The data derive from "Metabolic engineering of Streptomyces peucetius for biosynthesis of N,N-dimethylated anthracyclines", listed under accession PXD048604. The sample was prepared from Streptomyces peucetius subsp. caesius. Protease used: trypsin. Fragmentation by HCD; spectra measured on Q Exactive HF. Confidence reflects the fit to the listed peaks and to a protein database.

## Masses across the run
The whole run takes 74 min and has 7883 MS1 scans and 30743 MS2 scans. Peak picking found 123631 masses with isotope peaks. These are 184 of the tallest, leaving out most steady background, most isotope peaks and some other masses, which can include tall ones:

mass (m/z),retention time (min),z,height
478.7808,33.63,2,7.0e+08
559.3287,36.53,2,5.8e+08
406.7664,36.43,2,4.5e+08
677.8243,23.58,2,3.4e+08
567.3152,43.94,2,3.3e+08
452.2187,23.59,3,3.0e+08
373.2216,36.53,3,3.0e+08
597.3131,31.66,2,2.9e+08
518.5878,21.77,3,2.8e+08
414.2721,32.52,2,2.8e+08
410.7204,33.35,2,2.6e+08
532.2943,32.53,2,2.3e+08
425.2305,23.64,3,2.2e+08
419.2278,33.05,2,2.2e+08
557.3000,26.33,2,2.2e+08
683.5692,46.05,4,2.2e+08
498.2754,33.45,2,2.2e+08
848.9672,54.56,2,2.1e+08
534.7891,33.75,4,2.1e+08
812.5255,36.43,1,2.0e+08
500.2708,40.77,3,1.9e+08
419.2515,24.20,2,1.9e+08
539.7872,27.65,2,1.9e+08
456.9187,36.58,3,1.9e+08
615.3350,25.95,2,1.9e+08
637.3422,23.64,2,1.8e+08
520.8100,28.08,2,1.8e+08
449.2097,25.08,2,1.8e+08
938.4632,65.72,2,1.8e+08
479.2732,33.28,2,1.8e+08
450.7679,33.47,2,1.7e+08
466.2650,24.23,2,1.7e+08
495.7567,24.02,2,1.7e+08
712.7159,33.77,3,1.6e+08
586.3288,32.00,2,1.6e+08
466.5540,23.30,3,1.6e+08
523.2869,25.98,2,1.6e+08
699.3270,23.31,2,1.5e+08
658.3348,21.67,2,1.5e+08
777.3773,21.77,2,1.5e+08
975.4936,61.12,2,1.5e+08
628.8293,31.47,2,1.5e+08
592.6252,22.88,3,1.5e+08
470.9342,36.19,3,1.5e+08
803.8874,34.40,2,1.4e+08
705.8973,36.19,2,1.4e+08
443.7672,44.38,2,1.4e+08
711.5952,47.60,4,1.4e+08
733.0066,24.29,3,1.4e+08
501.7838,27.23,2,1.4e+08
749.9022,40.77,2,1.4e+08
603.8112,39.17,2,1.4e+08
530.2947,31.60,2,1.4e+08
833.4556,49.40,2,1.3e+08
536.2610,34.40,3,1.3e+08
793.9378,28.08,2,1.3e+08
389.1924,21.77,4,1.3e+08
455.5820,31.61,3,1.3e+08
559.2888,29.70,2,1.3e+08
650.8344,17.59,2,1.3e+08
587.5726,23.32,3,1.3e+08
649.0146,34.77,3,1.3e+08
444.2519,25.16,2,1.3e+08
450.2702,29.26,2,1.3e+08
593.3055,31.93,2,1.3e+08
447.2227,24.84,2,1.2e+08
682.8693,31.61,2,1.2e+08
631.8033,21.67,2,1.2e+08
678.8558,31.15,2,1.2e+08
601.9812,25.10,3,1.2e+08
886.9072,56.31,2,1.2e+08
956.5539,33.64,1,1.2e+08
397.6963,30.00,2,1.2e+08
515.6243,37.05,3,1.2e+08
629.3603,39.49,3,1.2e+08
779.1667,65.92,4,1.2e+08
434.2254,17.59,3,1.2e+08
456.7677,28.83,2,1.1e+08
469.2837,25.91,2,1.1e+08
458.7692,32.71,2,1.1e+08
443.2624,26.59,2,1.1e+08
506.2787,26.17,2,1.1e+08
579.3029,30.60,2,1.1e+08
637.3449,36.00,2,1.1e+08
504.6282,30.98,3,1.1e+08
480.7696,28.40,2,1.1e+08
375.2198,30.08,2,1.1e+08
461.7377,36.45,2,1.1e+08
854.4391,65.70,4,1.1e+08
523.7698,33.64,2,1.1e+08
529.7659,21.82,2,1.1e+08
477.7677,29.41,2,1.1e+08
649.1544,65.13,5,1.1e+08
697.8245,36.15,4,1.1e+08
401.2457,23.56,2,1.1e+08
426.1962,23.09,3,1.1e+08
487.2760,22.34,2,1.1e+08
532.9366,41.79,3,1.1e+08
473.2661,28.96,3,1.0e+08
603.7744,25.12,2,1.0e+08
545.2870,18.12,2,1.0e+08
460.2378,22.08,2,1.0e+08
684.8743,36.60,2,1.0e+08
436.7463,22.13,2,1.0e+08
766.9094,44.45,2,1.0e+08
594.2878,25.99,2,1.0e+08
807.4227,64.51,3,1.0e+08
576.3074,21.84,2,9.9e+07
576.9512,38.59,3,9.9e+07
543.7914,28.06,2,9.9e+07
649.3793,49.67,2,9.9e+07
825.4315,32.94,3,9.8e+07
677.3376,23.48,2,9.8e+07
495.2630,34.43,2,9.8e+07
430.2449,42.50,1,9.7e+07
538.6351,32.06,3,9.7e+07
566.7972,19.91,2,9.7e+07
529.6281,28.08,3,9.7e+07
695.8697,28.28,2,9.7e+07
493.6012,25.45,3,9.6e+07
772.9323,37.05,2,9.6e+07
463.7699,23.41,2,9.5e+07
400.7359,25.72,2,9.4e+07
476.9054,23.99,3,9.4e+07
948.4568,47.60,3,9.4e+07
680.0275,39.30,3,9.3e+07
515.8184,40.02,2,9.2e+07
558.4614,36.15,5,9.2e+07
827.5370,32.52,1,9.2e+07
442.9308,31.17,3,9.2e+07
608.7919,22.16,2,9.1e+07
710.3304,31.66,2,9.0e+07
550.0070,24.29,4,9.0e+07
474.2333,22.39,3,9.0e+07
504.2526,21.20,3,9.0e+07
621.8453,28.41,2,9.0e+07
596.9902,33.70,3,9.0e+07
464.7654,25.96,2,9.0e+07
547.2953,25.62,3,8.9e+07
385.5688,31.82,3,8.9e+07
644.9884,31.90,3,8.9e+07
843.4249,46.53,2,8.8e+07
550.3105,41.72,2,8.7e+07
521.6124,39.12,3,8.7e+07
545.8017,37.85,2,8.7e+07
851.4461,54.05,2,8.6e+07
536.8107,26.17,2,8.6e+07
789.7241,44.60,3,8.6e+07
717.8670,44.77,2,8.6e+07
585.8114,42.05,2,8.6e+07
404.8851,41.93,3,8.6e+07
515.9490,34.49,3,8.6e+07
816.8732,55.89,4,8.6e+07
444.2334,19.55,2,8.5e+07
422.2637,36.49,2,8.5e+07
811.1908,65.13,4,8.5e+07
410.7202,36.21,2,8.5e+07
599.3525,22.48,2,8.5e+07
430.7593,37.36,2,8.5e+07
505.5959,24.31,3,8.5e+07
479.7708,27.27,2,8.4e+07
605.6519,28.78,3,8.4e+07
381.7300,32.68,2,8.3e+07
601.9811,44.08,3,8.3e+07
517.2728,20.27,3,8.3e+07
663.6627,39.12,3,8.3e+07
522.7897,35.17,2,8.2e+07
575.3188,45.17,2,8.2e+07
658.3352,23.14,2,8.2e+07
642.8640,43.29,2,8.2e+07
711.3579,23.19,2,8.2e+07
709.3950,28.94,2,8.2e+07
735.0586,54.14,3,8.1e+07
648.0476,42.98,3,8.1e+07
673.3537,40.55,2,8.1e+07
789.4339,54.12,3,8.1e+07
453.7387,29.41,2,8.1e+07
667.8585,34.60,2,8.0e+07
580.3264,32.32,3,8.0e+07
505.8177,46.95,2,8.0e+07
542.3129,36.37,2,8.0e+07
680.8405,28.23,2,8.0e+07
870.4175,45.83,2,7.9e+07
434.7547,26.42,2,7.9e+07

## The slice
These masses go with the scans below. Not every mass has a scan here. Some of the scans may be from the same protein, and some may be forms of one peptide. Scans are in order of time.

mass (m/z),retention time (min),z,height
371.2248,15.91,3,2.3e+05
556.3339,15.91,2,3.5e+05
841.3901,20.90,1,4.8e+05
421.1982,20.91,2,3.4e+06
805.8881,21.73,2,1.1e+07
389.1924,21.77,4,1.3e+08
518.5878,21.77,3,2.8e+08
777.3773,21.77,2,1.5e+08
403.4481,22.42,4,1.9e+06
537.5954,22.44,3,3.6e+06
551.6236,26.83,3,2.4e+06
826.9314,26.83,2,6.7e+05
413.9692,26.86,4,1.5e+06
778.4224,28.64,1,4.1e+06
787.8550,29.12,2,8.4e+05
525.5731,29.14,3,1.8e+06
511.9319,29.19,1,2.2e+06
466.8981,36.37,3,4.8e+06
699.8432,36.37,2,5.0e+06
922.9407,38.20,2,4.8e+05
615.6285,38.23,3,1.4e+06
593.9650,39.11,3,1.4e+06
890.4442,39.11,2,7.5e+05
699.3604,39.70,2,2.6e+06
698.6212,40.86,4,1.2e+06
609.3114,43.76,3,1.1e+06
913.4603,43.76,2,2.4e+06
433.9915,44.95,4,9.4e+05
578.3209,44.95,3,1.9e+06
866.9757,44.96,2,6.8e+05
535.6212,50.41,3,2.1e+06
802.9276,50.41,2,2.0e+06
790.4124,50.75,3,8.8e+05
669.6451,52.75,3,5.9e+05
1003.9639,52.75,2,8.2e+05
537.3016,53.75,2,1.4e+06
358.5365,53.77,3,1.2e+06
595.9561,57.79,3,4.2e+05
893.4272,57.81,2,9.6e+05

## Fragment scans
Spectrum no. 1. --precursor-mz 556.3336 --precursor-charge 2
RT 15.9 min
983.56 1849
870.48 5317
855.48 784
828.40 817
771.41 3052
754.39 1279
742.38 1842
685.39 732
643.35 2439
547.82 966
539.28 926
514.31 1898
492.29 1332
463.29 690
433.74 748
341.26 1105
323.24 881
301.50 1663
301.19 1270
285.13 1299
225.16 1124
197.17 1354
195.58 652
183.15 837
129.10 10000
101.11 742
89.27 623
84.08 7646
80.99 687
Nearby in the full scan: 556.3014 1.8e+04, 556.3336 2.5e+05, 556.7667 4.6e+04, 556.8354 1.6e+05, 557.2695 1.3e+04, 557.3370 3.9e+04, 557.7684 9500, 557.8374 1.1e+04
Marked peaks: y3 = 301.19 | y5 = 514.31 | y6 = 643.35 | y7 = 771.41 | y8 = 870.48 | y9 = 983.56 | y9++ = 492.29 | b3 = 341.26 | y1-H2O = 129.10 | y7-NH3 = 754.39 | b2-NH3 = 225.16 | b3-H2O = 323.24 | a1 = 101.11 | precursor-NH3++ = 547.82 | immonium K-NH3 = 84.08
Peptide candidates:
1. KLVQEGRPGK | very strong
Source protein: Flavin-dependent thymidylate synthase (thyX, A0ABY6IF17)

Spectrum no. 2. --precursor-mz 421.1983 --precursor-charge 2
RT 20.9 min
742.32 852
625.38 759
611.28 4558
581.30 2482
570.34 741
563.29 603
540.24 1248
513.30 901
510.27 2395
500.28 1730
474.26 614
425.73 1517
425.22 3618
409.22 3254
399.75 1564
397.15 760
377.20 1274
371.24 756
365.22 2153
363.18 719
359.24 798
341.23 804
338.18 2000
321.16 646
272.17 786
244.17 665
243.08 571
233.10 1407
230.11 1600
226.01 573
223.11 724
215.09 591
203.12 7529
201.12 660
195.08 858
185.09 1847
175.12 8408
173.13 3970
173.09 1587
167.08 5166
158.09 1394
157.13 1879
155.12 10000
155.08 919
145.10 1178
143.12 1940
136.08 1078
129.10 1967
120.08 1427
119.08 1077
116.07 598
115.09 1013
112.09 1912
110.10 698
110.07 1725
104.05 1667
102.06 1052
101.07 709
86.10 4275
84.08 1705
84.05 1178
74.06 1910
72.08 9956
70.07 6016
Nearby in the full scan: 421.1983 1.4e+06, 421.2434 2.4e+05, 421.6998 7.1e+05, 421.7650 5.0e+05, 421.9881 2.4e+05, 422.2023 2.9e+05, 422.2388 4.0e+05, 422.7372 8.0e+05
Marked peaks: y1 = 175.12 | y2 = 338.18 | y3 = 425.22 | y4 = 540.24 | y5 = 611.28 | y6 = 742.32 | y1-NH3 = 158.09 | y2-NH3 = 321.16 | a2 = 203.12 | immonium V = 72.08 | immonium M = 104.05 | immonium R-NH3 = 112.09 | immonium Y = 136.08
Peptide candidates:
1. VMADSYR | very strong
Source protein: Flavin-dependent thymidylate synthase (thyX, A0ABY6IF17)

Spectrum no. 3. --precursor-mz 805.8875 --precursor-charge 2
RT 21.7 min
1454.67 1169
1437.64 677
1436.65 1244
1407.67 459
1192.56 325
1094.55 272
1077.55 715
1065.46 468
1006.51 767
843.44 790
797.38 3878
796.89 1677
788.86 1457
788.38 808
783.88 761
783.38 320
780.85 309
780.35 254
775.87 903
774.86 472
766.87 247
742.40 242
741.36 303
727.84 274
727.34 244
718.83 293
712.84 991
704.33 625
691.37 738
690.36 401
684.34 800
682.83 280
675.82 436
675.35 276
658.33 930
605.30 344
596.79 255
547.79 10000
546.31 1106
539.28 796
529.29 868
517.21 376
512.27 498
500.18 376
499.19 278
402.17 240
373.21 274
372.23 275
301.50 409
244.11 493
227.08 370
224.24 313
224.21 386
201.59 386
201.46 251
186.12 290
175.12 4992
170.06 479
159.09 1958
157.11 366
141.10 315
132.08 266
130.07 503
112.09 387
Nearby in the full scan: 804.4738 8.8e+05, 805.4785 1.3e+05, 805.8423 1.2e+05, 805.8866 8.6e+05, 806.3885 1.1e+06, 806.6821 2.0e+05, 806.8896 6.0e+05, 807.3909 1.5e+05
Marked peaks: y1 = 175.12 | y4 = 546.31 | y5 = 675.35 | y7++ = 512.27 | y8++ = 547.79 | y9++ = 605.30 | y11++ = 684.34 | y12++ = 712.84 | b2 = 244.11 | b5 = 517.21 | b9 = 1065.46 | b12 = 1436.65 | b12++ = 718.83 | y1-H2O = 157.11 | y4-NH3 = 529.29 | y5-NH3 = 658.33 | y6-NH3 = 843.44 | y7-NH3 = 1006.51 | y8-NH3 = 1077.55 | y8-NH3++ = 539.28 | y9-NH3 = 1192.56 | y9-NH3++ = 596.79 | y11-NH3++ = 675.82 | y12-NH3 = 1407.67 | y12-NH3++ = 704.33 | b5-H2O = 499.19 | precursor-H2O++ = 796.89 | precursor-NH3++ = 797.38 | immonium R-NH3 = 112.09 | immonium W = 159.09
Peptide candidates:
1. WGGTDAYK(cam)ESQRR | moderate

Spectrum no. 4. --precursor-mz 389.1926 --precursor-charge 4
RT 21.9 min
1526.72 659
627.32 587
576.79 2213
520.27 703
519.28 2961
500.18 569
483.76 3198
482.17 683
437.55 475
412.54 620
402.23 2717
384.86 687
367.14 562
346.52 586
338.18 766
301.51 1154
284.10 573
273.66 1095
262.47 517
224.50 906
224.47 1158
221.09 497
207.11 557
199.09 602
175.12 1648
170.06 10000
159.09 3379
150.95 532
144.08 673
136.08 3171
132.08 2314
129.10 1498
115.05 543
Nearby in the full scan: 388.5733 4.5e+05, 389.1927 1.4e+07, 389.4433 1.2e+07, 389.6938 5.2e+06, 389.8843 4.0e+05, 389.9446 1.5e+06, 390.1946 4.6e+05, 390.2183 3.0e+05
Marked peaks: y1 = 175.12 | y4++ = 273.66 | y5++ = 338.18 | y6++ = 402.23 | y7++ = 483.76 | y8++ = 519.28 | y8+++ = 346.52 | y9++ = 576.79 | y9+++ = 384.86 | y10++ = 627.32 | y11+++ = 437.55 | immonium Y = 136.08 | immonium W = 159.09
Peptide candidates:
1. WGGTDAYKESQRR | very strong

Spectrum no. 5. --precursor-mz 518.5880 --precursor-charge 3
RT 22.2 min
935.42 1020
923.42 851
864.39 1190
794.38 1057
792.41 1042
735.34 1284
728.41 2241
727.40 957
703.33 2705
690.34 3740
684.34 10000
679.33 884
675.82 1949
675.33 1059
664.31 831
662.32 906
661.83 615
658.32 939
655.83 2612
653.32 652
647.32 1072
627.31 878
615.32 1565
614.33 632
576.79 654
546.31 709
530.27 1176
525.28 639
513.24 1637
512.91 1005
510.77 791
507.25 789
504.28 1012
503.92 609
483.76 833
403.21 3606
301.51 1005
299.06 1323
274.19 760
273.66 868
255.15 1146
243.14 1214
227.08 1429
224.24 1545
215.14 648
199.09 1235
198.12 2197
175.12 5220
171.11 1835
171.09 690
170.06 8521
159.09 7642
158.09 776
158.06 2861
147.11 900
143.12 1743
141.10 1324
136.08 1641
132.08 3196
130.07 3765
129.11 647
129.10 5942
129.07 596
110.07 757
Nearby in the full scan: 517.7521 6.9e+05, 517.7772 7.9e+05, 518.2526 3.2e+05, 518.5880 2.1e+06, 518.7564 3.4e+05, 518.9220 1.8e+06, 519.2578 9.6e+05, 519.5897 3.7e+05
Same neutral mass as scan 4, at another charge and at about the same time. Recurring here: that scan's y1, y4++, y7++, y9++ and y10++.
Marked peaks: y1 = 175.12 | y4 = 546.31 | y4++ = 273.66 | y7++ = 483.76 | y9++ = 576.79 | y10++ = 627.31 | y11++ = 655.83 | y12++ = 684.34 | y1-NH3 = 158.09 | y5-NH3 = 658.32 | y8-NH3++ = 510.77 | y11-NH3++ = 647.32 | y12-H2O++ = 675.33 | y12-NH3++ = 675.82 | precursor-NH3+++ = 512.91 | immonium R = 129.11 | immonium Y = 136.08 | immonium W = 159.09 | precursor-NH3+++ isotope = 513.24
Peptide candidates:
1. WGGTDAYKESQRR | very strong

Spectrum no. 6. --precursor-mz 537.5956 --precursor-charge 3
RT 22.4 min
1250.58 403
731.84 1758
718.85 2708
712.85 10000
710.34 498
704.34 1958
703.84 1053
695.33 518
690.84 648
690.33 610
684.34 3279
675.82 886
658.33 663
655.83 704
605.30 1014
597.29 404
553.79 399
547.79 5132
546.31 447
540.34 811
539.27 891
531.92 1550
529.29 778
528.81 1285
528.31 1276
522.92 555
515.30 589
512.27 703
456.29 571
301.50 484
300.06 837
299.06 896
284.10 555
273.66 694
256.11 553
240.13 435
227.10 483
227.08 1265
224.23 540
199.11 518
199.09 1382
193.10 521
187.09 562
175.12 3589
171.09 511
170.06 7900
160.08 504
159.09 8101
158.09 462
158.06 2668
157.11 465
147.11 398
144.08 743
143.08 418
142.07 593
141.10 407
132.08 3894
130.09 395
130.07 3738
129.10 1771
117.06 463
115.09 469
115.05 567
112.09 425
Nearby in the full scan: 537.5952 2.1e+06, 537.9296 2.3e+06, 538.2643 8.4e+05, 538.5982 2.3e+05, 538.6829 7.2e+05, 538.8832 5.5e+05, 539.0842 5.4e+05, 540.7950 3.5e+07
Relative to scan 5, this peptide measures about 57.02 Da heavier. The peaks in common include scan 5's y1, y4 and y4++. Moved by the same mass, divided by the ion's charge: that scan's y7++ to 512.27, y9++ to 605.30, y10++ to 655.83, y11++ to 684.34, y12++ to 712.85.
Marked peaks: y1 = 175.12 | y4 = 546.31 | y4++ = 273.66 | y7++ = 512.27 | y8++ = 547.79 | y9++ = 605.30 | y10++ = 655.83 | y11++ = 684.34 | y12++ = 712.85 | y1-H2O = 157.11 | y1-NH3 = 158.09 | y4-NH3 = 529.29 | y5-NH3 = 658.33 | y8-NH3++ = 539.27 | y11-NH3++ = 675.82 | y12-H2O++ = 703.84 | y12-NH3++ = 704.34 | precursor-NH3+++ = 531.92 | immonium R-NH3 = 112.09 | immonium W = 159.09
Peptide candidates:
1. WGGTDAYK(cam)ESQRR | moderate

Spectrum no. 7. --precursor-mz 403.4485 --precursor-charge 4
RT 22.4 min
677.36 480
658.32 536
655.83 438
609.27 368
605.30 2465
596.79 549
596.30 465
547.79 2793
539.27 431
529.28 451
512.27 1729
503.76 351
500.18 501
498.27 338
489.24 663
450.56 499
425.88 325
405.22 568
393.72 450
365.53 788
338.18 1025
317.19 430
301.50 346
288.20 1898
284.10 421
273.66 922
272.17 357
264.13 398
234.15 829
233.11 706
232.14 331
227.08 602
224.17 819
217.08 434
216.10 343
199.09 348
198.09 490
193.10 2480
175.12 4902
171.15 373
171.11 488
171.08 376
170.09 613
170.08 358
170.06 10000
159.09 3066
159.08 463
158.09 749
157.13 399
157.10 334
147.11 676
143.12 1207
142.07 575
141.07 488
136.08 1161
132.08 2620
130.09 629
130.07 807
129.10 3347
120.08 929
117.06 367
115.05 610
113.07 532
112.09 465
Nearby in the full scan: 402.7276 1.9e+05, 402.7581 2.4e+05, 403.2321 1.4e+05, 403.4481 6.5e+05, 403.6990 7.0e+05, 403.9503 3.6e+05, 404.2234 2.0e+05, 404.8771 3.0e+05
Compared with scan 5, the neutral mass is about 57.02 Da heavier. Recurring here: that scan's y1 and y4++. Shifted by that mass, divided by the ion's charge: scan 5's y7++ to 512.27, y9++ to 605.30, y10++ to 655.83.
Marked peaks: y1 = 175.12 | y4++ = 273.66 | y5++ = 338.18 | y7++ = 512.27 | y8++ = 547.79 | y8+++ = 365.53 | y9++ = 605.30 | y10++ = 655.83 | y1-NH3 = 158.09 | y4-NH3 = 529.28 | y5-NH3 = 658.32 | y7-NH3++ = 503.76 | y8-NH3++ = 539.27 | y9-H2O++ = 596.30 | y9-NH3++ = 596.79 | internal GGT-H2O = 198.09 | internal GGT = 216.10 | immonium R-NH3 = 112.09 | immonium Y = 136.08 | immonium W = 159.09
Peptide candidates:
1. WGGTDAYK(cam)ESQRR | moderate

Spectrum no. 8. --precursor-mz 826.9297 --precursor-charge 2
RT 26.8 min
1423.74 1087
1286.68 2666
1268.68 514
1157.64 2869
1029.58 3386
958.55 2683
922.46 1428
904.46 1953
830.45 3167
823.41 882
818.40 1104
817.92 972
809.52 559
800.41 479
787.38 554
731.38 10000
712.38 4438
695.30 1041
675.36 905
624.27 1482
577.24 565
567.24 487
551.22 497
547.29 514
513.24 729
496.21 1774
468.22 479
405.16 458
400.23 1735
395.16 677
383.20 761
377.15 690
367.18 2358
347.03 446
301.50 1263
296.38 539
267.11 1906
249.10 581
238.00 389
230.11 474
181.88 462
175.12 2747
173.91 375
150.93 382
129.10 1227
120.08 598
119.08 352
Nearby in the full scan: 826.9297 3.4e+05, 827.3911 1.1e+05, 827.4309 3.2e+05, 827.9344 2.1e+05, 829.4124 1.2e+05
Marked peaks: y1 = 175.12 | y3 = 400.23 | y4 = 547.29 | y6 = 731.38 | y7 = 830.45 | y8 = 958.55 | y9 = 1029.58 | y10 = 1157.64 | y11 = 1286.68 | y12 = 1423.74 | y12++ = 712.38 | b2 = 230.11 | b3 = 367.18 | b4 = 496.21 | b5 = 624.27 | b6 = 695.30 | b7 = 823.41 | b8 = 922.46 | y3-NH3 = 383.20 | y11-H2O = 1268.68 | b8-H2O = 904.46 | a4 = 468.22 | precursor-H2O++ = 817.92 | precursor-NH3++ = 818.40 | internal HE-H2O = 249.10 | internal HE = 267.11 | internal QHE = 395.16 | immonium F = 120.08
Peptide candidates:
1. TQHEQAKVPSFPQR | very strong
Source protein: Flavin-dependent thymidylate synthase (thyX, A0ABY6IF17)

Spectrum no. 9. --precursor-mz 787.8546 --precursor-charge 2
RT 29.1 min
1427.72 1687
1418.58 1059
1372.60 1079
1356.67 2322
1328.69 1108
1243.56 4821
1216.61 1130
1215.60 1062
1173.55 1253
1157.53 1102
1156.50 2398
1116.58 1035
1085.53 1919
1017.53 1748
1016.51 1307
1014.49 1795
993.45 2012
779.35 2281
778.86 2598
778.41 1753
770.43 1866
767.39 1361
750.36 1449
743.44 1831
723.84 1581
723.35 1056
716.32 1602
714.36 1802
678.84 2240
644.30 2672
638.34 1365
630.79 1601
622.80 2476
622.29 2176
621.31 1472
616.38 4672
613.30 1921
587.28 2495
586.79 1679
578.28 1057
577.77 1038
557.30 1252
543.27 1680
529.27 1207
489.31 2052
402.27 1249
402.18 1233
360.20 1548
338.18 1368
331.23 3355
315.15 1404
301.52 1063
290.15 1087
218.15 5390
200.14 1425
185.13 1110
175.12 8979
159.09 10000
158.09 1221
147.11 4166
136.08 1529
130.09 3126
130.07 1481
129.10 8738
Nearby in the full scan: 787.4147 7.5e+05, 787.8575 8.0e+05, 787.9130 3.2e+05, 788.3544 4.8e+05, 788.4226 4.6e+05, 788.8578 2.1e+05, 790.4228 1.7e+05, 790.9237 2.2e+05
Marked peaks: y1 = 175.12 | y2 = 338.18 | y5 = 638.34 | y6 = 767.39 | y9 = 1173.55 | y9++ = 587.28 | y10++ = 630.79 | y11++ = 723.84 | b3 = 315.15 | b4 = 402.18 | y1-NH3 = 158.09 | y5-NH3 = 621.31 | y6-NH3 = 750.36 | y8-NH3 = 993.45 | y9-NH3 = 1156.50 | y10-NH3 = 1243.56 | precursor-H2O++ = 778.86 | precursor-NH3++ = 779.35 | immonium Y = 136.08 | immonium W = 159.09
Peptide candidates:
1. AGWSYNEESGRYR | very strong
Source protein: Flavin-dependent thymidylate synthase (thyX, A0ABY6IF17)

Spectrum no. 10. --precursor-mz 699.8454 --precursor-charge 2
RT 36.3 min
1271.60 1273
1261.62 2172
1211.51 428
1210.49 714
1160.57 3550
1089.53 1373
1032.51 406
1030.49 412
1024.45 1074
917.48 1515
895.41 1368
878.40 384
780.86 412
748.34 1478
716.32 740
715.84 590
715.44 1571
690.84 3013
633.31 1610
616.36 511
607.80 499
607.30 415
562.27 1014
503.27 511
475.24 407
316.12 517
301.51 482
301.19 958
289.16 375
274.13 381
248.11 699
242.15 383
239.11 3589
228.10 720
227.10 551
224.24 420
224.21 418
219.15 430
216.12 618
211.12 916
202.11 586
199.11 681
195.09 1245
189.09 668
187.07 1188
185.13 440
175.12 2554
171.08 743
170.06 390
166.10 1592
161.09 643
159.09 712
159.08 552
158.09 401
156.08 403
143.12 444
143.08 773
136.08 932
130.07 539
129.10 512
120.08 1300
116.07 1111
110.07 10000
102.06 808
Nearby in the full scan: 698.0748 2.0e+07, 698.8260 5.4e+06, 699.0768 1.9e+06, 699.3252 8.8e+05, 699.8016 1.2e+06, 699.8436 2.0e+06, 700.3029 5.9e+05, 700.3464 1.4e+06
Marked peaks: y1 = 175.12 | y4 = 503.27 | y5 = 616.36 | y8 = 917.48 | y9 = 1032.51 | y10 = 1089.53 | y11 = 1160.57 | y12 = 1261.62 | b2 = 239.11 | y1-NH3 = 158.09 | b9-H2O = 878.40 | a2 = 211.12 | precursor-H2O++ = 690.84 | internal AA = 143.08 | immonium H = 110.07 | immonium W = 159.09
Peptide candidates:
1. HTAGDSDVLWAAR | very strong
Source protein: Flavin-dependent thymidylate synthase (thyX, A0ABY6IF17)

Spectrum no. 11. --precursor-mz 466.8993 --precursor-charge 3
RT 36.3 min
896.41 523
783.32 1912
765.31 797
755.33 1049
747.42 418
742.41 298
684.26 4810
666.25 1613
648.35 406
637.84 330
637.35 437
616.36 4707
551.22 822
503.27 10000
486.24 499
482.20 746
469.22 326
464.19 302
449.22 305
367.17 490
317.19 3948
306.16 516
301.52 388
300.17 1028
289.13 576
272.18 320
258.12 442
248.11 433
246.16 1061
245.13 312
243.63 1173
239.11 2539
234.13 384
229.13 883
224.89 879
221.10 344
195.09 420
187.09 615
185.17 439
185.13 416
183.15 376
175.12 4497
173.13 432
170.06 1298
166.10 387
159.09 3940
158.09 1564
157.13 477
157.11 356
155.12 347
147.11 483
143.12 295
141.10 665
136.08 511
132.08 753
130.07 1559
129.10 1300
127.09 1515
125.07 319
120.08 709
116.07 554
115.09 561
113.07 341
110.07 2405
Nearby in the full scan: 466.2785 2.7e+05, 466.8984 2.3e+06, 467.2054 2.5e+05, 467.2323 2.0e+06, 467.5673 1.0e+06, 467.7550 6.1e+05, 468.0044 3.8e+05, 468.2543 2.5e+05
The same neutral mass as scan 10, in a different charge state and at about the same time. Shared peaks include scan 10's b2, y1, y4 and y5.
Marked peaks: y1 = 175.12 | y2 = 246.16 | y3 = 317.19 | y4 = 503.27 | y5 = 616.36 | b2 = 239.11 | b4 = 367.17 | b5 = 482.20 | b7 = 684.26 | b8 = 783.32 | b9 = 896.41 | y1-H2O = 157.11 | y1-NH3 = 158.09 | y2-NH3 = 229.13 | y3-NH3 = 300.17 | y4-NH3 = 486.24 | y4-NH3++ = 243.63 | b2-H2O = 221.10 | b5-H2O = 464.19 | b6-H2O = 551.22 | b7-H2O = 666.25 | b8-H2O = 765.31 | a8 = 755.33 | internal WA = 258.12 | immonium H = 110.07 | immonium W = 159.09
Peptide candidates:
1. HTAGDSDVLWAAR | very strong
Source protein: Flavin-dependent thymidylate synthase (thyX, A0ABY6IF17)

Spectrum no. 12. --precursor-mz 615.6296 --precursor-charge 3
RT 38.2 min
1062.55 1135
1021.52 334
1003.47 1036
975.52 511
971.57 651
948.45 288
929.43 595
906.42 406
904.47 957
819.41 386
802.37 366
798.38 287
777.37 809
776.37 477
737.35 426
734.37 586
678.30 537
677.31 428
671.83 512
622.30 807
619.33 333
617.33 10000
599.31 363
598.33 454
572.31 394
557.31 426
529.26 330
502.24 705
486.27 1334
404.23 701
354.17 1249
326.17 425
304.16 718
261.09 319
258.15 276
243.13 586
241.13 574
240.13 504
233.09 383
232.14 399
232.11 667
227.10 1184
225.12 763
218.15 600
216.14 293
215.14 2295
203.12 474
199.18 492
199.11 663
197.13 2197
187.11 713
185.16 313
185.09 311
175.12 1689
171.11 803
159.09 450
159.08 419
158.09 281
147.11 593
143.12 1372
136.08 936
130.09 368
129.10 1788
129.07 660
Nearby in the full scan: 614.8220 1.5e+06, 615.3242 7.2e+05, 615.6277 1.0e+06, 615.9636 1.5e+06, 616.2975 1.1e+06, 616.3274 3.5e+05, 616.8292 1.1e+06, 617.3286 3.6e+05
Marked peaks: y1 = 147.11 | y2 = 218.15 | y3 = 404.23 | y7 = 929.43 | y8++ = 529.26 | y10++ = 622.30 | y11++ = 671.83 | y12++ = 737.35 | b2 = 243.13 | y1-H2O = 129.10 | y1-NH3 = 130.09 | b2-H2O = 225.12 | b3-H2O = 354.17 | a2 = 215.14 | immonium W = 159.09
Peptide candidates:
1. EIEMVGEKMEQHWAK | very strong
Source protein: Flavin-dependent thymidylate synthase (thyX, A0ABY6IF17)

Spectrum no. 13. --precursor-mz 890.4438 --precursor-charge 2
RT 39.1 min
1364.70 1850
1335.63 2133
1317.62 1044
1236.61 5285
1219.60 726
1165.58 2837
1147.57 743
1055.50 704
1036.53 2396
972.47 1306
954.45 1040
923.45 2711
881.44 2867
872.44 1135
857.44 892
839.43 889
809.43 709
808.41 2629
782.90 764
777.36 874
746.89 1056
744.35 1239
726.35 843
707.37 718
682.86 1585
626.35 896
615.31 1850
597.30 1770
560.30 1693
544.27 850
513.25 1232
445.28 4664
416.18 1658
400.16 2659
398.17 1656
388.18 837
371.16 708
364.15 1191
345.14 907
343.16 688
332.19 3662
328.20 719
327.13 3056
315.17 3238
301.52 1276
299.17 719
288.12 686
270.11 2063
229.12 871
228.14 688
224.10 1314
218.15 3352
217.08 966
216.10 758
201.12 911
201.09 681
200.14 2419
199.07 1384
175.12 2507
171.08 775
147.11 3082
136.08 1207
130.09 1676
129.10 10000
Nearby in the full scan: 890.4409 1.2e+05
Marked peaks: y1 = 147.11 | y2 = 218.15 | y3 = 332.19 | y4 = 445.28 | y5 = 560.30 | y6 = 707.37 | y7 = 808.41 | y8 = 923.45 | y9 = 1036.53 | y10 = 1165.58 | y11 = 1236.61 | y12 = 1364.70 | y12++ = 682.86 | y14++ = 746.89 | b2 = 217.08 | b3 = 288.12 | b4 = 345.14 | b5 = 416.18 | b6 = 544.27 | b7 = 615.31 | b8 = 744.35 | b9 = 857.44 | b10 = 972.47 | y1-H2O = 129.10 | y1-NH3 = 130.09 | y2-H2O = 200.14 | y2-NH3 = 201.12 | y3-NH3 = 315.17 | y10-H2O = 1147.57 | b2-H2O = 199.07 | b3-H2O = 270.11 | b4-H2O = 327.13 | b5-H2O = 398.17 | b7-H2O = 597.30 | b8-H2O = 726.35 | b9-H2O = 839.43 | b10-H2O = 954.45 | b11-H2O = 1055.50 | a5 = 388.18 | precursor-H2O++ = 881.44 | internal AE = 201.09 | internal SAG = 216.10 | internal LN = 228.14 | internal ID = 229.12 | internal LNA = 299.17 | internal AGAK = 328.20 | internal DLN = 343.16 | internal DTF = 364.15
Peptide candidates:
1. ESAGAKAEIDTFDLNAK | very strong

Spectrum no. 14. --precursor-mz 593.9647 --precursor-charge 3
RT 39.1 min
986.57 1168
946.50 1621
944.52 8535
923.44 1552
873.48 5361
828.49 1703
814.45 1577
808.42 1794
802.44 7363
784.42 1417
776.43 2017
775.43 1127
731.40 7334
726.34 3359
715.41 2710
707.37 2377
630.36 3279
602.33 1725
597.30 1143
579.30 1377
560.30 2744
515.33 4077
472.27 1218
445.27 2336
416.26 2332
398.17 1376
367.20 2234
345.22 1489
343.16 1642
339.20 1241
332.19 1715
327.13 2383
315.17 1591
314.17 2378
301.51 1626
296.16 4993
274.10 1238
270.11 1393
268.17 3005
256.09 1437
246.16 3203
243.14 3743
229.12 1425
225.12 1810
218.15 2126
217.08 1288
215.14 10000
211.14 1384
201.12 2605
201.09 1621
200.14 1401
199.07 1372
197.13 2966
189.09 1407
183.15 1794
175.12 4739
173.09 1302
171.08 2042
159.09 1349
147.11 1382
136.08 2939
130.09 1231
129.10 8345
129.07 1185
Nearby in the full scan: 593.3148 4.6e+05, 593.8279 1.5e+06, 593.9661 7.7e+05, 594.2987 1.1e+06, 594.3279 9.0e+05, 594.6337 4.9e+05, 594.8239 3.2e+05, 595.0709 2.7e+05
The same neutral mass as scan 13, in a different charge state and at about the same time. The peaks in common include scan 13's y1, y2, y3, y4, y5, y6, y7 and y8.
Marked peaks: y1 = 147.11 | y2 = 218.15 | y3 = 332.19 | y4 = 445.27 | y5 = 560.30 | y6 = 707.37 | y7 = 808.42 | y8 = 923.44 | b2 = 217.08 | y1-H2O = 129.10 | y1-NH3 = 130.09 | y2-H2O = 200.14 | y2-NH3 = 201.12 | y3-NH3 = 315.17 | b2-H2O = 199.07 | b3-H2O = 270.11 | b4-H2O = 327.13 | b5-H2O = 398.17 | b7-H2O = 597.30 | b8-H2O = 726.34 | a2 = 189.09 | internal DLN = 343.16
Peptide candidates:
1. ESAGAKAEIDTFDLNAK | very strong
Probable co-eluting peptide: ELAAATDVAGLR [z=2] - y1 = 175.12 | b2 = 243.14 | b3 = 314.17 | y3 = 345.22 | y4 = 416.26 | y5 = 515.33 | y6 = 630.36 | y7 = 731.40 | y8 = 802.44 | y9 = 873.48 | y10 = 944.52

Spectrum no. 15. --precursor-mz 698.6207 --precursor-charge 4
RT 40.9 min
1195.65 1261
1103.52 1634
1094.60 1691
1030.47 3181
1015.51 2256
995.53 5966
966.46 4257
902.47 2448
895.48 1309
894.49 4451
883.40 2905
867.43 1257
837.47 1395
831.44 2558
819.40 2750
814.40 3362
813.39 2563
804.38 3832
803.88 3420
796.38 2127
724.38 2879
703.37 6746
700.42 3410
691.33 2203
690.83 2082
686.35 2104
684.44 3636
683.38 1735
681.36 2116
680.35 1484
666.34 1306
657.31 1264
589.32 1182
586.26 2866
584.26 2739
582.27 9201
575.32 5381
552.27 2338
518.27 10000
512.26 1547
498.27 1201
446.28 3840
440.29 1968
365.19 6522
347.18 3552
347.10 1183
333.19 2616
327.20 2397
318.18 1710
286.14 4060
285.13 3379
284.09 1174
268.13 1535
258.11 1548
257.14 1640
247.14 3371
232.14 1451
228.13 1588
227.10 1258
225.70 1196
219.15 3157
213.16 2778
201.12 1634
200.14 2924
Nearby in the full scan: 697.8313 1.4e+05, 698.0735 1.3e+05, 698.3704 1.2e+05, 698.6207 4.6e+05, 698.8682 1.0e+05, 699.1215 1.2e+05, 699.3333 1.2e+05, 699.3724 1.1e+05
Marked peaks: y2 = 232.14 | y3 = 333.19 | y4 = 446.28 | y5 = 575.32 | y6 = 703.37 | y7 = 831.44 | y8 = 902.47 | b2 = 213.16 | b6 = 683.38 | b8 = 837.47 | y6-NH3 = 686.35 | y7-NH3 = 814.40 | internal VEG-H2O = 268.13 | internal VEG = 286.14
Peptide candidates:
1. LVQEGRPGKYVFVEGTQAQQELTGR at M+1 | strong
Source protein: Flavin-dependent thymidylate synthase (thyX, A0ABY6IF17)

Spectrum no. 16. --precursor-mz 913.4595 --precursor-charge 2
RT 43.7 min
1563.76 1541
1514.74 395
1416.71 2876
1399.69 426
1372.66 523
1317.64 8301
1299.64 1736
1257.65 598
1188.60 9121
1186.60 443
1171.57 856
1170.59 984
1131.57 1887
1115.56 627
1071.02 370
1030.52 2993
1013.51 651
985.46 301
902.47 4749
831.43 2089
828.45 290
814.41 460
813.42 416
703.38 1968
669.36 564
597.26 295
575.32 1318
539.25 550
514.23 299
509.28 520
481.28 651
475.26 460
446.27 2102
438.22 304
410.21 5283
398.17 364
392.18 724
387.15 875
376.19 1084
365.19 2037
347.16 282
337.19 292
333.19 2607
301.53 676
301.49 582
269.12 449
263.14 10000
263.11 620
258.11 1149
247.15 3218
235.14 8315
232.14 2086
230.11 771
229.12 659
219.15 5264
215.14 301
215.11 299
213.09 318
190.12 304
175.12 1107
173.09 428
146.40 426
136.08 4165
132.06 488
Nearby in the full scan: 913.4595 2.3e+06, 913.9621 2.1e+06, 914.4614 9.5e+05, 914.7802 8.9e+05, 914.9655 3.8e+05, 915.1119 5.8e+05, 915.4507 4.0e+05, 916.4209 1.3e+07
Marked peaks: y1 = 175.12 | y2 = 232.14 | y3 = 333.19 | y4 = 446.27 | y6 = 703.38 | y7 = 831.43 | y8 = 902.47 | y9 = 1030.52 | y10 = 1131.57 | y11 = 1188.60 | y12 = 1317.64 | y13 = 1416.71 | b2 = 263.14 | b3 = 410.21 | b4 = 509.28 | y2-NH3 = 215.11 | y7-H2O = 813.42 | y7-NH3 = 814.41 | y9-NH3 = 1013.51 | y11-H2O = 1170.59 | y11-NH3 = 1171.57 | y12-H2O = 1299.64 | y13-NH3 = 1399.69 | a2 = 235.14 | internal LT = 215.14 | internal VF-CO = 219.15 | internal VE = 229.12 | internal TQ = 230.11 | internal VF = 247.15 | internal QE = 258.11 | internal FVE = 376.19 | internal VFVE = 475.26 | immonium Y = 136.08
Peptide candidates:
1. YVFVEGTQAQQELTGR | very strong
Source protein: Flavin-dependent thymidylate synthase (thyX, A0ABY6IF17)

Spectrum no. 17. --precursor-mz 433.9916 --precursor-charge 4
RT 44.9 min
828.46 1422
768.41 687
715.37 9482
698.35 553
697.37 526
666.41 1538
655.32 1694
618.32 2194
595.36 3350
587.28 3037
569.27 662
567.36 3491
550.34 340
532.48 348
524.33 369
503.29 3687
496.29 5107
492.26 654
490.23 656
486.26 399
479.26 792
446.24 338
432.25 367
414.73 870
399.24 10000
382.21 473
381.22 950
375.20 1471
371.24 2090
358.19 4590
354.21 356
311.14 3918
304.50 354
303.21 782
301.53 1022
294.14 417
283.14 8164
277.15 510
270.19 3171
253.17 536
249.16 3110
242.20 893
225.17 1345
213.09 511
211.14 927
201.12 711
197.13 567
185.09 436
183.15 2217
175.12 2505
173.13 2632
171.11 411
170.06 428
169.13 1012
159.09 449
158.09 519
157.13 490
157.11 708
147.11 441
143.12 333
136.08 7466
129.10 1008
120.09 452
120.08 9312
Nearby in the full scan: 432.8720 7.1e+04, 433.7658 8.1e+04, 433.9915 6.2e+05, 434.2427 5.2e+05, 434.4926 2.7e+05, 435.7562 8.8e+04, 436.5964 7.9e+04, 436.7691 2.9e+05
Marked peaks: y1 = 147.11 | y2 = 303.21 | y3 = 432.25 | y4 = 503.29 | y5 = 618.32 | y6 = 715.37 | y6++ = 358.19 | y7 = 828.46 | y7++ = 414.73 | b2 = 270.19 | b3 = 399.24 | b4 = 496.29 | b5 = 595.36 | y1-H2O = 129.10 | y4-NH3 = 486.26 | y6-H2O = 697.37 | y6-NH3 = 698.35 | b2-NH3 = 253.17 | b3-H2O = 381.22 | b3-NH3 = 382.21 | b4-NH3 = 479.26 | a2 = 242.20 | a3 = 371.24 | a5 = 567.36 | internal PV-CO = 169.13 | internal IP-CO = 183.15 | internal PD-CO = 185.09 | internal PV = 197.13 | internal IP = 211.14 | internal PD = 213.09 | internal YI-CO = 249.16 | internal YI = 277.15 | internal FY-CO = 283.14 | internal FY = 311.14 | internal PDAER = 569.27 | immonium F = 120.08 | immonium Y = 136.08
Peptide candidates:
1. RLEPVFYIPDAERK | very strong
Source protein: Flavin-dependent thymidylate synthase (thyX, A0ABY6IF17)

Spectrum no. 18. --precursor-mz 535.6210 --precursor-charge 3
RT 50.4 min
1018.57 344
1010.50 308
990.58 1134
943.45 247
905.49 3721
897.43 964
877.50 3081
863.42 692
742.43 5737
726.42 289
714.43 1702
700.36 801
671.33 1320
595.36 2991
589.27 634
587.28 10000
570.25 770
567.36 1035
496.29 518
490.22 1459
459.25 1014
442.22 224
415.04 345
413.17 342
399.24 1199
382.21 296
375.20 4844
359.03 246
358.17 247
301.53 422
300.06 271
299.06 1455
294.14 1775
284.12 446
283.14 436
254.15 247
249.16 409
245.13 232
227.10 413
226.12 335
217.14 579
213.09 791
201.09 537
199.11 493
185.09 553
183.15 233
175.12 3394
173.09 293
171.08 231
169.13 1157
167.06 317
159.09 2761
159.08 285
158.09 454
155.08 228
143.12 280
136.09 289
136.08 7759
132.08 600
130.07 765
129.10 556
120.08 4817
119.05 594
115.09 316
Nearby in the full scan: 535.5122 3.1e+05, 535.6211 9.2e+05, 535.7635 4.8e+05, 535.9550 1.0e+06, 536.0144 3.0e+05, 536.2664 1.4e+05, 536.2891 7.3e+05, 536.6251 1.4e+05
Compared with scan 17, the neutral mass is about 128.10 Da lighter. The peaks in common include scan 17's b3, b4 and b5. Shifted by that mass, divided by the ion's charge: scan 17's y2 to 175.12 (y1 here), y4 to 375.20 (y3 here), y5 to 490.22 (y4 here), y6 to 587.28 (y5 here), y6++ to 294.14 (y5++ here).
Marked peaks: y1 = 175.12 | y3 = 375.20 | y4 = 490.22 | y5 = 587.28 | y5++ = 294.14 | y6 = 700.36 | y7 = 863.42 | y8 = 1010.50 | b3 = 399.24 | b4 = 496.29 | b5 = 595.36 | b6 = 742.43 | b7 = 905.49 | b8 = 1018.57 | y1-NH3 = 158.09 | y3-NH3 = 358.17 | y5-NH3 = 570.25 | b3-NH3 = 382.21 | a5 = 567.36 | a6 = 714.43 | a7 = 877.50 | a8 = 990.58 | internal AE-CO = 173.09 | internal PD-CO = 185.09 | internal EP-CO = 199.11 | internal AE = 201.09 | internal PD = 213.09 | internal EP = 227.10 | internal PDA = 284.12 | internal PDAE = 413.17 | immonium F = 120.08 | immonium Y = 136.08
Peptide candidates:
1. RLEPVFYIPDAER | very strong
Source protein: Flavin-dependent thymidylate synthase (thyX, A0ABY6IF17)

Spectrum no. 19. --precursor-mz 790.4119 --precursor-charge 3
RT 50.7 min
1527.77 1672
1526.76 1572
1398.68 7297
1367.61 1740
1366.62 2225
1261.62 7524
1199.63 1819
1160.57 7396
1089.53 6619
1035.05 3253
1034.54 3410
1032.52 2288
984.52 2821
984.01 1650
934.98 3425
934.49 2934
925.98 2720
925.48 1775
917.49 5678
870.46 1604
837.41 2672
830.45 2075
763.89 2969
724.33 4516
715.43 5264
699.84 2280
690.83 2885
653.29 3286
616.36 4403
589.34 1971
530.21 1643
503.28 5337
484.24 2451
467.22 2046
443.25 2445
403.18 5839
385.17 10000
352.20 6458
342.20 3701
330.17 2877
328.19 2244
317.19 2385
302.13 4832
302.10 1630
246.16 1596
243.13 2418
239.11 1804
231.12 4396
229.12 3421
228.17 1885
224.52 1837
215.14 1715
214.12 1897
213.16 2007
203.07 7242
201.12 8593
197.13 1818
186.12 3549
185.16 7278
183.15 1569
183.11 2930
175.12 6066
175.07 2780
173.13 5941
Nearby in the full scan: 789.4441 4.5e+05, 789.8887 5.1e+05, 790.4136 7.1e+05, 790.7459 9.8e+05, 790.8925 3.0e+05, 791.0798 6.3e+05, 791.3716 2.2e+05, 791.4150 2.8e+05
Against scan 10, this peptide measures about 970.54 Da heavier. Recurring here: scan 10's y1, y4, y5, y8, y9, y10, y11 and y12.
Marked peaks: y1 = 175.12 | y2 = 246.16 | y3 = 317.19 | y4 = 503.28 | y5 = 616.36 | y6 = 715.43 | y7 = 830.45 | y8 = 917.49 | y9 = 1032.52 | y10 = 1089.53 | y11 = 1160.57 | y12 = 1261.62 | y13 = 1398.68 | y13++ = 699.84 | y14 = 1526.76 | y14++ = 763.89 | y17++ = 934.49 | y18++ = 984.01 | y19++ = 1034.54 | b2 = 203.07 | b3 = 302.13 | b4 = 403.18 | y13-H2O++ = 690.83 | y17-NH3++ = 925.98 | b4-H2O = 385.17 | b5-H2O = 484.24 | a2 = 175.07 | internal VT-CO = 173.13 | internal VT-H2O = 183.11 | internal LV-CO = 185.16 | internal VT = 201.12 | internal LV = 213.16 | internal EL-CO = 215.14 | internal VK = 228.17 | internal VE = 229.12 | internal HT = 239.11 | internal EL = 243.13 | internal DVL = 328.19 | internal TVE = 330.17 | internal VEL = 342.20 | internal TVEL = 443.25 | y18++ isotope = 984.52 | y14 isotope = 1527.77
Peptide candidates:
1. SDVTVELVKHTAGDSDVLWAAR | very strong
Source protein: Flavin-dependent thymidylate synthase (thyX, A0ABY6IF17)

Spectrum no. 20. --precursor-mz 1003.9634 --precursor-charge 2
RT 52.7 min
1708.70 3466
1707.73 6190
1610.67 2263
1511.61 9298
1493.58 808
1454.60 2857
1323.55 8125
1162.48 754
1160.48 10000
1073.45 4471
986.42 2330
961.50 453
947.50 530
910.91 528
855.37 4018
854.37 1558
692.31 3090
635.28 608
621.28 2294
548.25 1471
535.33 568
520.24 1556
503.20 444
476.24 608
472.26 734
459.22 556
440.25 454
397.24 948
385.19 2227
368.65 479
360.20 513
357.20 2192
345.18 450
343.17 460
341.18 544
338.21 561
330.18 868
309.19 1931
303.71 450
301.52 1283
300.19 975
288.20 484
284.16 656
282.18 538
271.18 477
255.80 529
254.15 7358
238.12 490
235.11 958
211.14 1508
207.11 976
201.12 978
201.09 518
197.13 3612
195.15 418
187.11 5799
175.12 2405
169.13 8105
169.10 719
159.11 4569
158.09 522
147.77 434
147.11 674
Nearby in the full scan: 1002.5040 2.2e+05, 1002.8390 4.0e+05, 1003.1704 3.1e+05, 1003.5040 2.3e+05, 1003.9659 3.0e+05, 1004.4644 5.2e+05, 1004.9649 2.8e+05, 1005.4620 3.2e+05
Marked peaks: y1 = 175.12 | y3 = 360.20 | y5 = 621.28 | y6 = 692.31 | y7 = 855.37 | y8 = 986.42 | y9 = 1073.45 | y10 = 1160.48 | y11 = 1323.55 | y12 = 1454.60 | y13 = 1511.61 | y14 = 1610.67 | y15 = 1707.73 | y15++ = 854.37 | y16++ = 910.91 | b2 = 187.11 | b3 = 300.19 | b4 = 397.24 | y1-NH3 = 158.09 | y3-NH3 = 343.17 | y4-NH3 = 503.20 | y13-H2O = 1493.58 | b2-H2O = 169.10 | b3-H2O = 282.18 | b6-H2O = 535.33 | a2 = 159.11 | internal PV-CO = 169.13 | internal PV = 197.13 | internal YA-CO = 207.11 | internal LP = 211.14 | internal YA = 235.11 | internal PVG = 254.15 | internal PVGM = 385.19 | internal PVGMY = 548.25 | internal PVGMYS = 635.28
Peptide candidates:
1. SVLPVGMYSSMYATC(cam)NAR | very strong
Source protein: Flavin-dependent thymidylate synthase (thyX, A0ABY6IF17)

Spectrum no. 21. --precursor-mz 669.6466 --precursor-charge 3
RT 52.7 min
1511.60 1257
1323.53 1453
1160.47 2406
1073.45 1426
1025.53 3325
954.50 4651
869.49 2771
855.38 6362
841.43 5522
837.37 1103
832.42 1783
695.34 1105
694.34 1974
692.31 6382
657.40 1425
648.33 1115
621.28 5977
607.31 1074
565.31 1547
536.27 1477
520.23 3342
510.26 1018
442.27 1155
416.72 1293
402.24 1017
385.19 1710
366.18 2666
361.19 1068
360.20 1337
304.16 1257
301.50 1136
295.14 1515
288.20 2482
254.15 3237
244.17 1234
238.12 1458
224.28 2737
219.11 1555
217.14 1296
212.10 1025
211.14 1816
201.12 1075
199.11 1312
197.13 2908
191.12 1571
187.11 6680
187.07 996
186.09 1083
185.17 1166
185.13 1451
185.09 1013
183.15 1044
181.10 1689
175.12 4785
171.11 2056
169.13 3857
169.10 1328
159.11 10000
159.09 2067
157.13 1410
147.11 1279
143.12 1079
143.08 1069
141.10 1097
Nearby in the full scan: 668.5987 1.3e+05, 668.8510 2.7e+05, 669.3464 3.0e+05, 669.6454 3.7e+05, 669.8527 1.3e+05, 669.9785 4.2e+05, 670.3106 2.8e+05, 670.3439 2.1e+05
The same neutral mass as scan 20, at another charge and at about the same time. Recurring here: scan 20's y3, y5, y6, y7, y9, y10, y11 and y13.
Marked peaks: y1 = 175.12 | y3 = 360.20 | y4 = 520.23 | y5 = 621.28 | y6 = 692.31 | y7 = 855.38 | y9 = 1073.45 | y10 = 1160.47 | y11 = 1323.53 | y13 = 1511.60 | b2 = 187.11 | y7-H2O = 837.37 | b2-H2O = 169.10 | a2 = 159.11 | internal PVG = 254.15 | internal PVGM = 385.19
Peptide candidates:
1. SVLPVGMYSSMYATC(cam)NAR | very strong
Source protein: Flavin-dependent thymidylate synthase (thyX, A0ABY6IF17)

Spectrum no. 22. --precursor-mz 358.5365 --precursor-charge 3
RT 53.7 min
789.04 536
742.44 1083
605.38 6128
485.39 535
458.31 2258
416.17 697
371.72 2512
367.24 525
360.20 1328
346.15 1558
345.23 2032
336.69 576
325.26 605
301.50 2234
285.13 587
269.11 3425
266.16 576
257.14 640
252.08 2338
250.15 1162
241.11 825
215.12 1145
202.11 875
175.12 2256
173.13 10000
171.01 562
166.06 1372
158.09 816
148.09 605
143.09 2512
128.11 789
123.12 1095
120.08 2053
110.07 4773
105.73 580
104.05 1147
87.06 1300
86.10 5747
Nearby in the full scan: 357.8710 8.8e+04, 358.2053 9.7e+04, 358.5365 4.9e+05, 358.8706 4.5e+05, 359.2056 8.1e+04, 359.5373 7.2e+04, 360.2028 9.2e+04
Marked peaks: y1 = 175.12 | y3 = 345.23 | y4 = 458.31 | y5 = 605.38 | y6 = 742.44 | y6++ = 371.72 | y1-NH3 = 158.09 | a2 = 173.13 | internal MH-CO = 241.11 | internal HF-CO = 257.14 | internal MH = 269.11 | internal HF = 285.13 | immonium L/I = 86.10 | immonium M = 104.05 | immonium H = 110.07 | immonium F = 120.08
Peptide candidates:
1. SLMHFLGLR | very strong
Source protein: Flavin-dependent thymidylate synthase (thyX, A0ABY6IF17)

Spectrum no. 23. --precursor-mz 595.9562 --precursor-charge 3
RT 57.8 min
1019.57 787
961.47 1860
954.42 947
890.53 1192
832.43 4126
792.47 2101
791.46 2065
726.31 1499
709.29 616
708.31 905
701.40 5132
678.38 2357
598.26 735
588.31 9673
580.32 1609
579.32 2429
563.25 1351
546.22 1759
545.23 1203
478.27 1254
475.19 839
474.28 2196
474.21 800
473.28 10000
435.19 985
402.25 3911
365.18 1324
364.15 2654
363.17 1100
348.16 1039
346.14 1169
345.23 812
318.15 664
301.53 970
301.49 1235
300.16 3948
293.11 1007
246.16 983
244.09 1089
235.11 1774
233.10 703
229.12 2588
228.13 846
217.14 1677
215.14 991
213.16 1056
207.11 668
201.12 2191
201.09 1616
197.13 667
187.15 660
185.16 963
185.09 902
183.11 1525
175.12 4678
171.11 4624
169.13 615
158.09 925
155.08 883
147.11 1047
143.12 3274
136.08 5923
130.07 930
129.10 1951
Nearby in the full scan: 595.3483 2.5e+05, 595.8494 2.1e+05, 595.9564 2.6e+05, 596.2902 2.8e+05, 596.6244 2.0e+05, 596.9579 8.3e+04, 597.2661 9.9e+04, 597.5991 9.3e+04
Marked peaks: y1 = 175.12 | y2 = 246.16 | y3 = 345.23 | y4 = 402.25 | y5 = 473.28 | y6 = 588.31 | y7 = 701.40 | y8 = 832.43 | y9 = 961.47 | b3 = 363.17 | b5 = 563.25 | b6 = 726.31 | b8 = 954.42 | y1-NH3 = 158.09 | b3-NH3 = 346.14 | b4-NH3 = 475.19 | b5-H2O = 545.23 | b5-NH3 = 546.22 | b6-H2O = 708.31 | internal VA-CO = 143.12 | internal VA = 171.11 | internal EA = 201.09 | internal AY-CO = 207.11 | internal AGV = 228.13 | internal AY = 235.11 | internal DAG = 244.09 | internal YE = 293.11 | internal LDA = 300.16 | internal AYE = 364.15 | internal AYEA = 435.19 | immonium Y = 136.08
Peptide candidates:
1. QAYEAYVEMLDAGVAR | very strong
Source protein: Flavin-dependent thymidylate synthase (thyX, A0ABY6IF17)

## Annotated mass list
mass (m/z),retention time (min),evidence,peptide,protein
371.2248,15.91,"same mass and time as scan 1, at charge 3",KLVQEGRPGK,thyX
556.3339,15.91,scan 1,KLVQEGRPGK,thyX
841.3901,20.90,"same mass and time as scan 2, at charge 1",VMADSYR,thyX
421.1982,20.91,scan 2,VMADSYR,thyX
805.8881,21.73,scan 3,WGGTDAYK(cam)ESQRR (uncertain),-
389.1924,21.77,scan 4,WGGTDAYKESQRR,-
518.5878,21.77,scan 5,WGGTDAYKESQRR,-
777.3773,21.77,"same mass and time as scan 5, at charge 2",WGGTDAYKESQRR,-
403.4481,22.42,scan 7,WGGTDAYK(cam)ESQRR (uncertain),-
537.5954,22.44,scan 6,WGGTDAYK(cam)ESQRR (uncertain),-
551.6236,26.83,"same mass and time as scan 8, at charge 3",TQHEQAKVPSFPQR,thyX
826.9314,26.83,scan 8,TQHEQAKVPSFPQR,thyX
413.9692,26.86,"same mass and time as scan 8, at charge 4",TQHEQAKVPSFPQR,thyX
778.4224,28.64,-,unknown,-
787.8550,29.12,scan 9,AGWSYNEESGRYR,thyX
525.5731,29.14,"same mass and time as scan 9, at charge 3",AGWSYNEESGRYR,thyX
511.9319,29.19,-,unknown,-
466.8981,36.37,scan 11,HTAGDSDVLWAAR,thyX
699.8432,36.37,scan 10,HTAGDSDVLWAAR,thyX
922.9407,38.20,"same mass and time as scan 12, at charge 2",EIEMVGEKMEQHWAK,thyX
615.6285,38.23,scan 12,EIEMVGEKMEQHWAK,thyX
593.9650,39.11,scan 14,ESAGAKAEIDTFDLNAK,-
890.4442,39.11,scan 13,ESAGAKAEIDTFDLNAK,-
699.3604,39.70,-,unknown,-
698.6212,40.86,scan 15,LVQEGRPGKYVFVEGTQAQQELTGR at M+1,thyX
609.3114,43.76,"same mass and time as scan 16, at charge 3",YVFVEGTQAQQELTGR,thyX
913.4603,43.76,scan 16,YVFVEGTQAQQELTGR,thyX
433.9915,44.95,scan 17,RLEPVFYIPDAERK,thyX
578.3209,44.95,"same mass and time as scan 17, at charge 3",RLEPVFYIPDAERK,thyX
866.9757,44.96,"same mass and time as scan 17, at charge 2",RLEPVFYIPDAERK,thyX
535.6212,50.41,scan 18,RLEPVFYIPDAER,thyX
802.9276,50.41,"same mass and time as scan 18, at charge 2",RLEPVFYIPDAER,thyX
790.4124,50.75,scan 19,SDVTVELVKHTAGDSDVLWAAR,thyX
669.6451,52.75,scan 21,SVLPVGMYSSMYATC(cam)NAR,thyX
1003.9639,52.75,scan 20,SVLPVGMYSSMYATC(cam)NAR,thyX
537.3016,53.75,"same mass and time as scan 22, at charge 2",SLMHFLGLR,thyX
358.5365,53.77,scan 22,SLMHFLGLR,thyX
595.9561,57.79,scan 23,QAYEAYVEMLDAGVAR,thyX
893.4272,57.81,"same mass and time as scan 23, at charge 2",QAYEAYVEMLDAGVAR,thyX

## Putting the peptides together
- Scans 1, 2, 8, 9, 10, 11, 12, 15, 16, 17, 18, 19, 20, 21, 22 and 23: 14 peptides of Flavin-dependent thymidylate synthase (thyX, A0ABY6IF17). These scans cover residues 15-36, 95-169 and 174-229 of its 246 residues.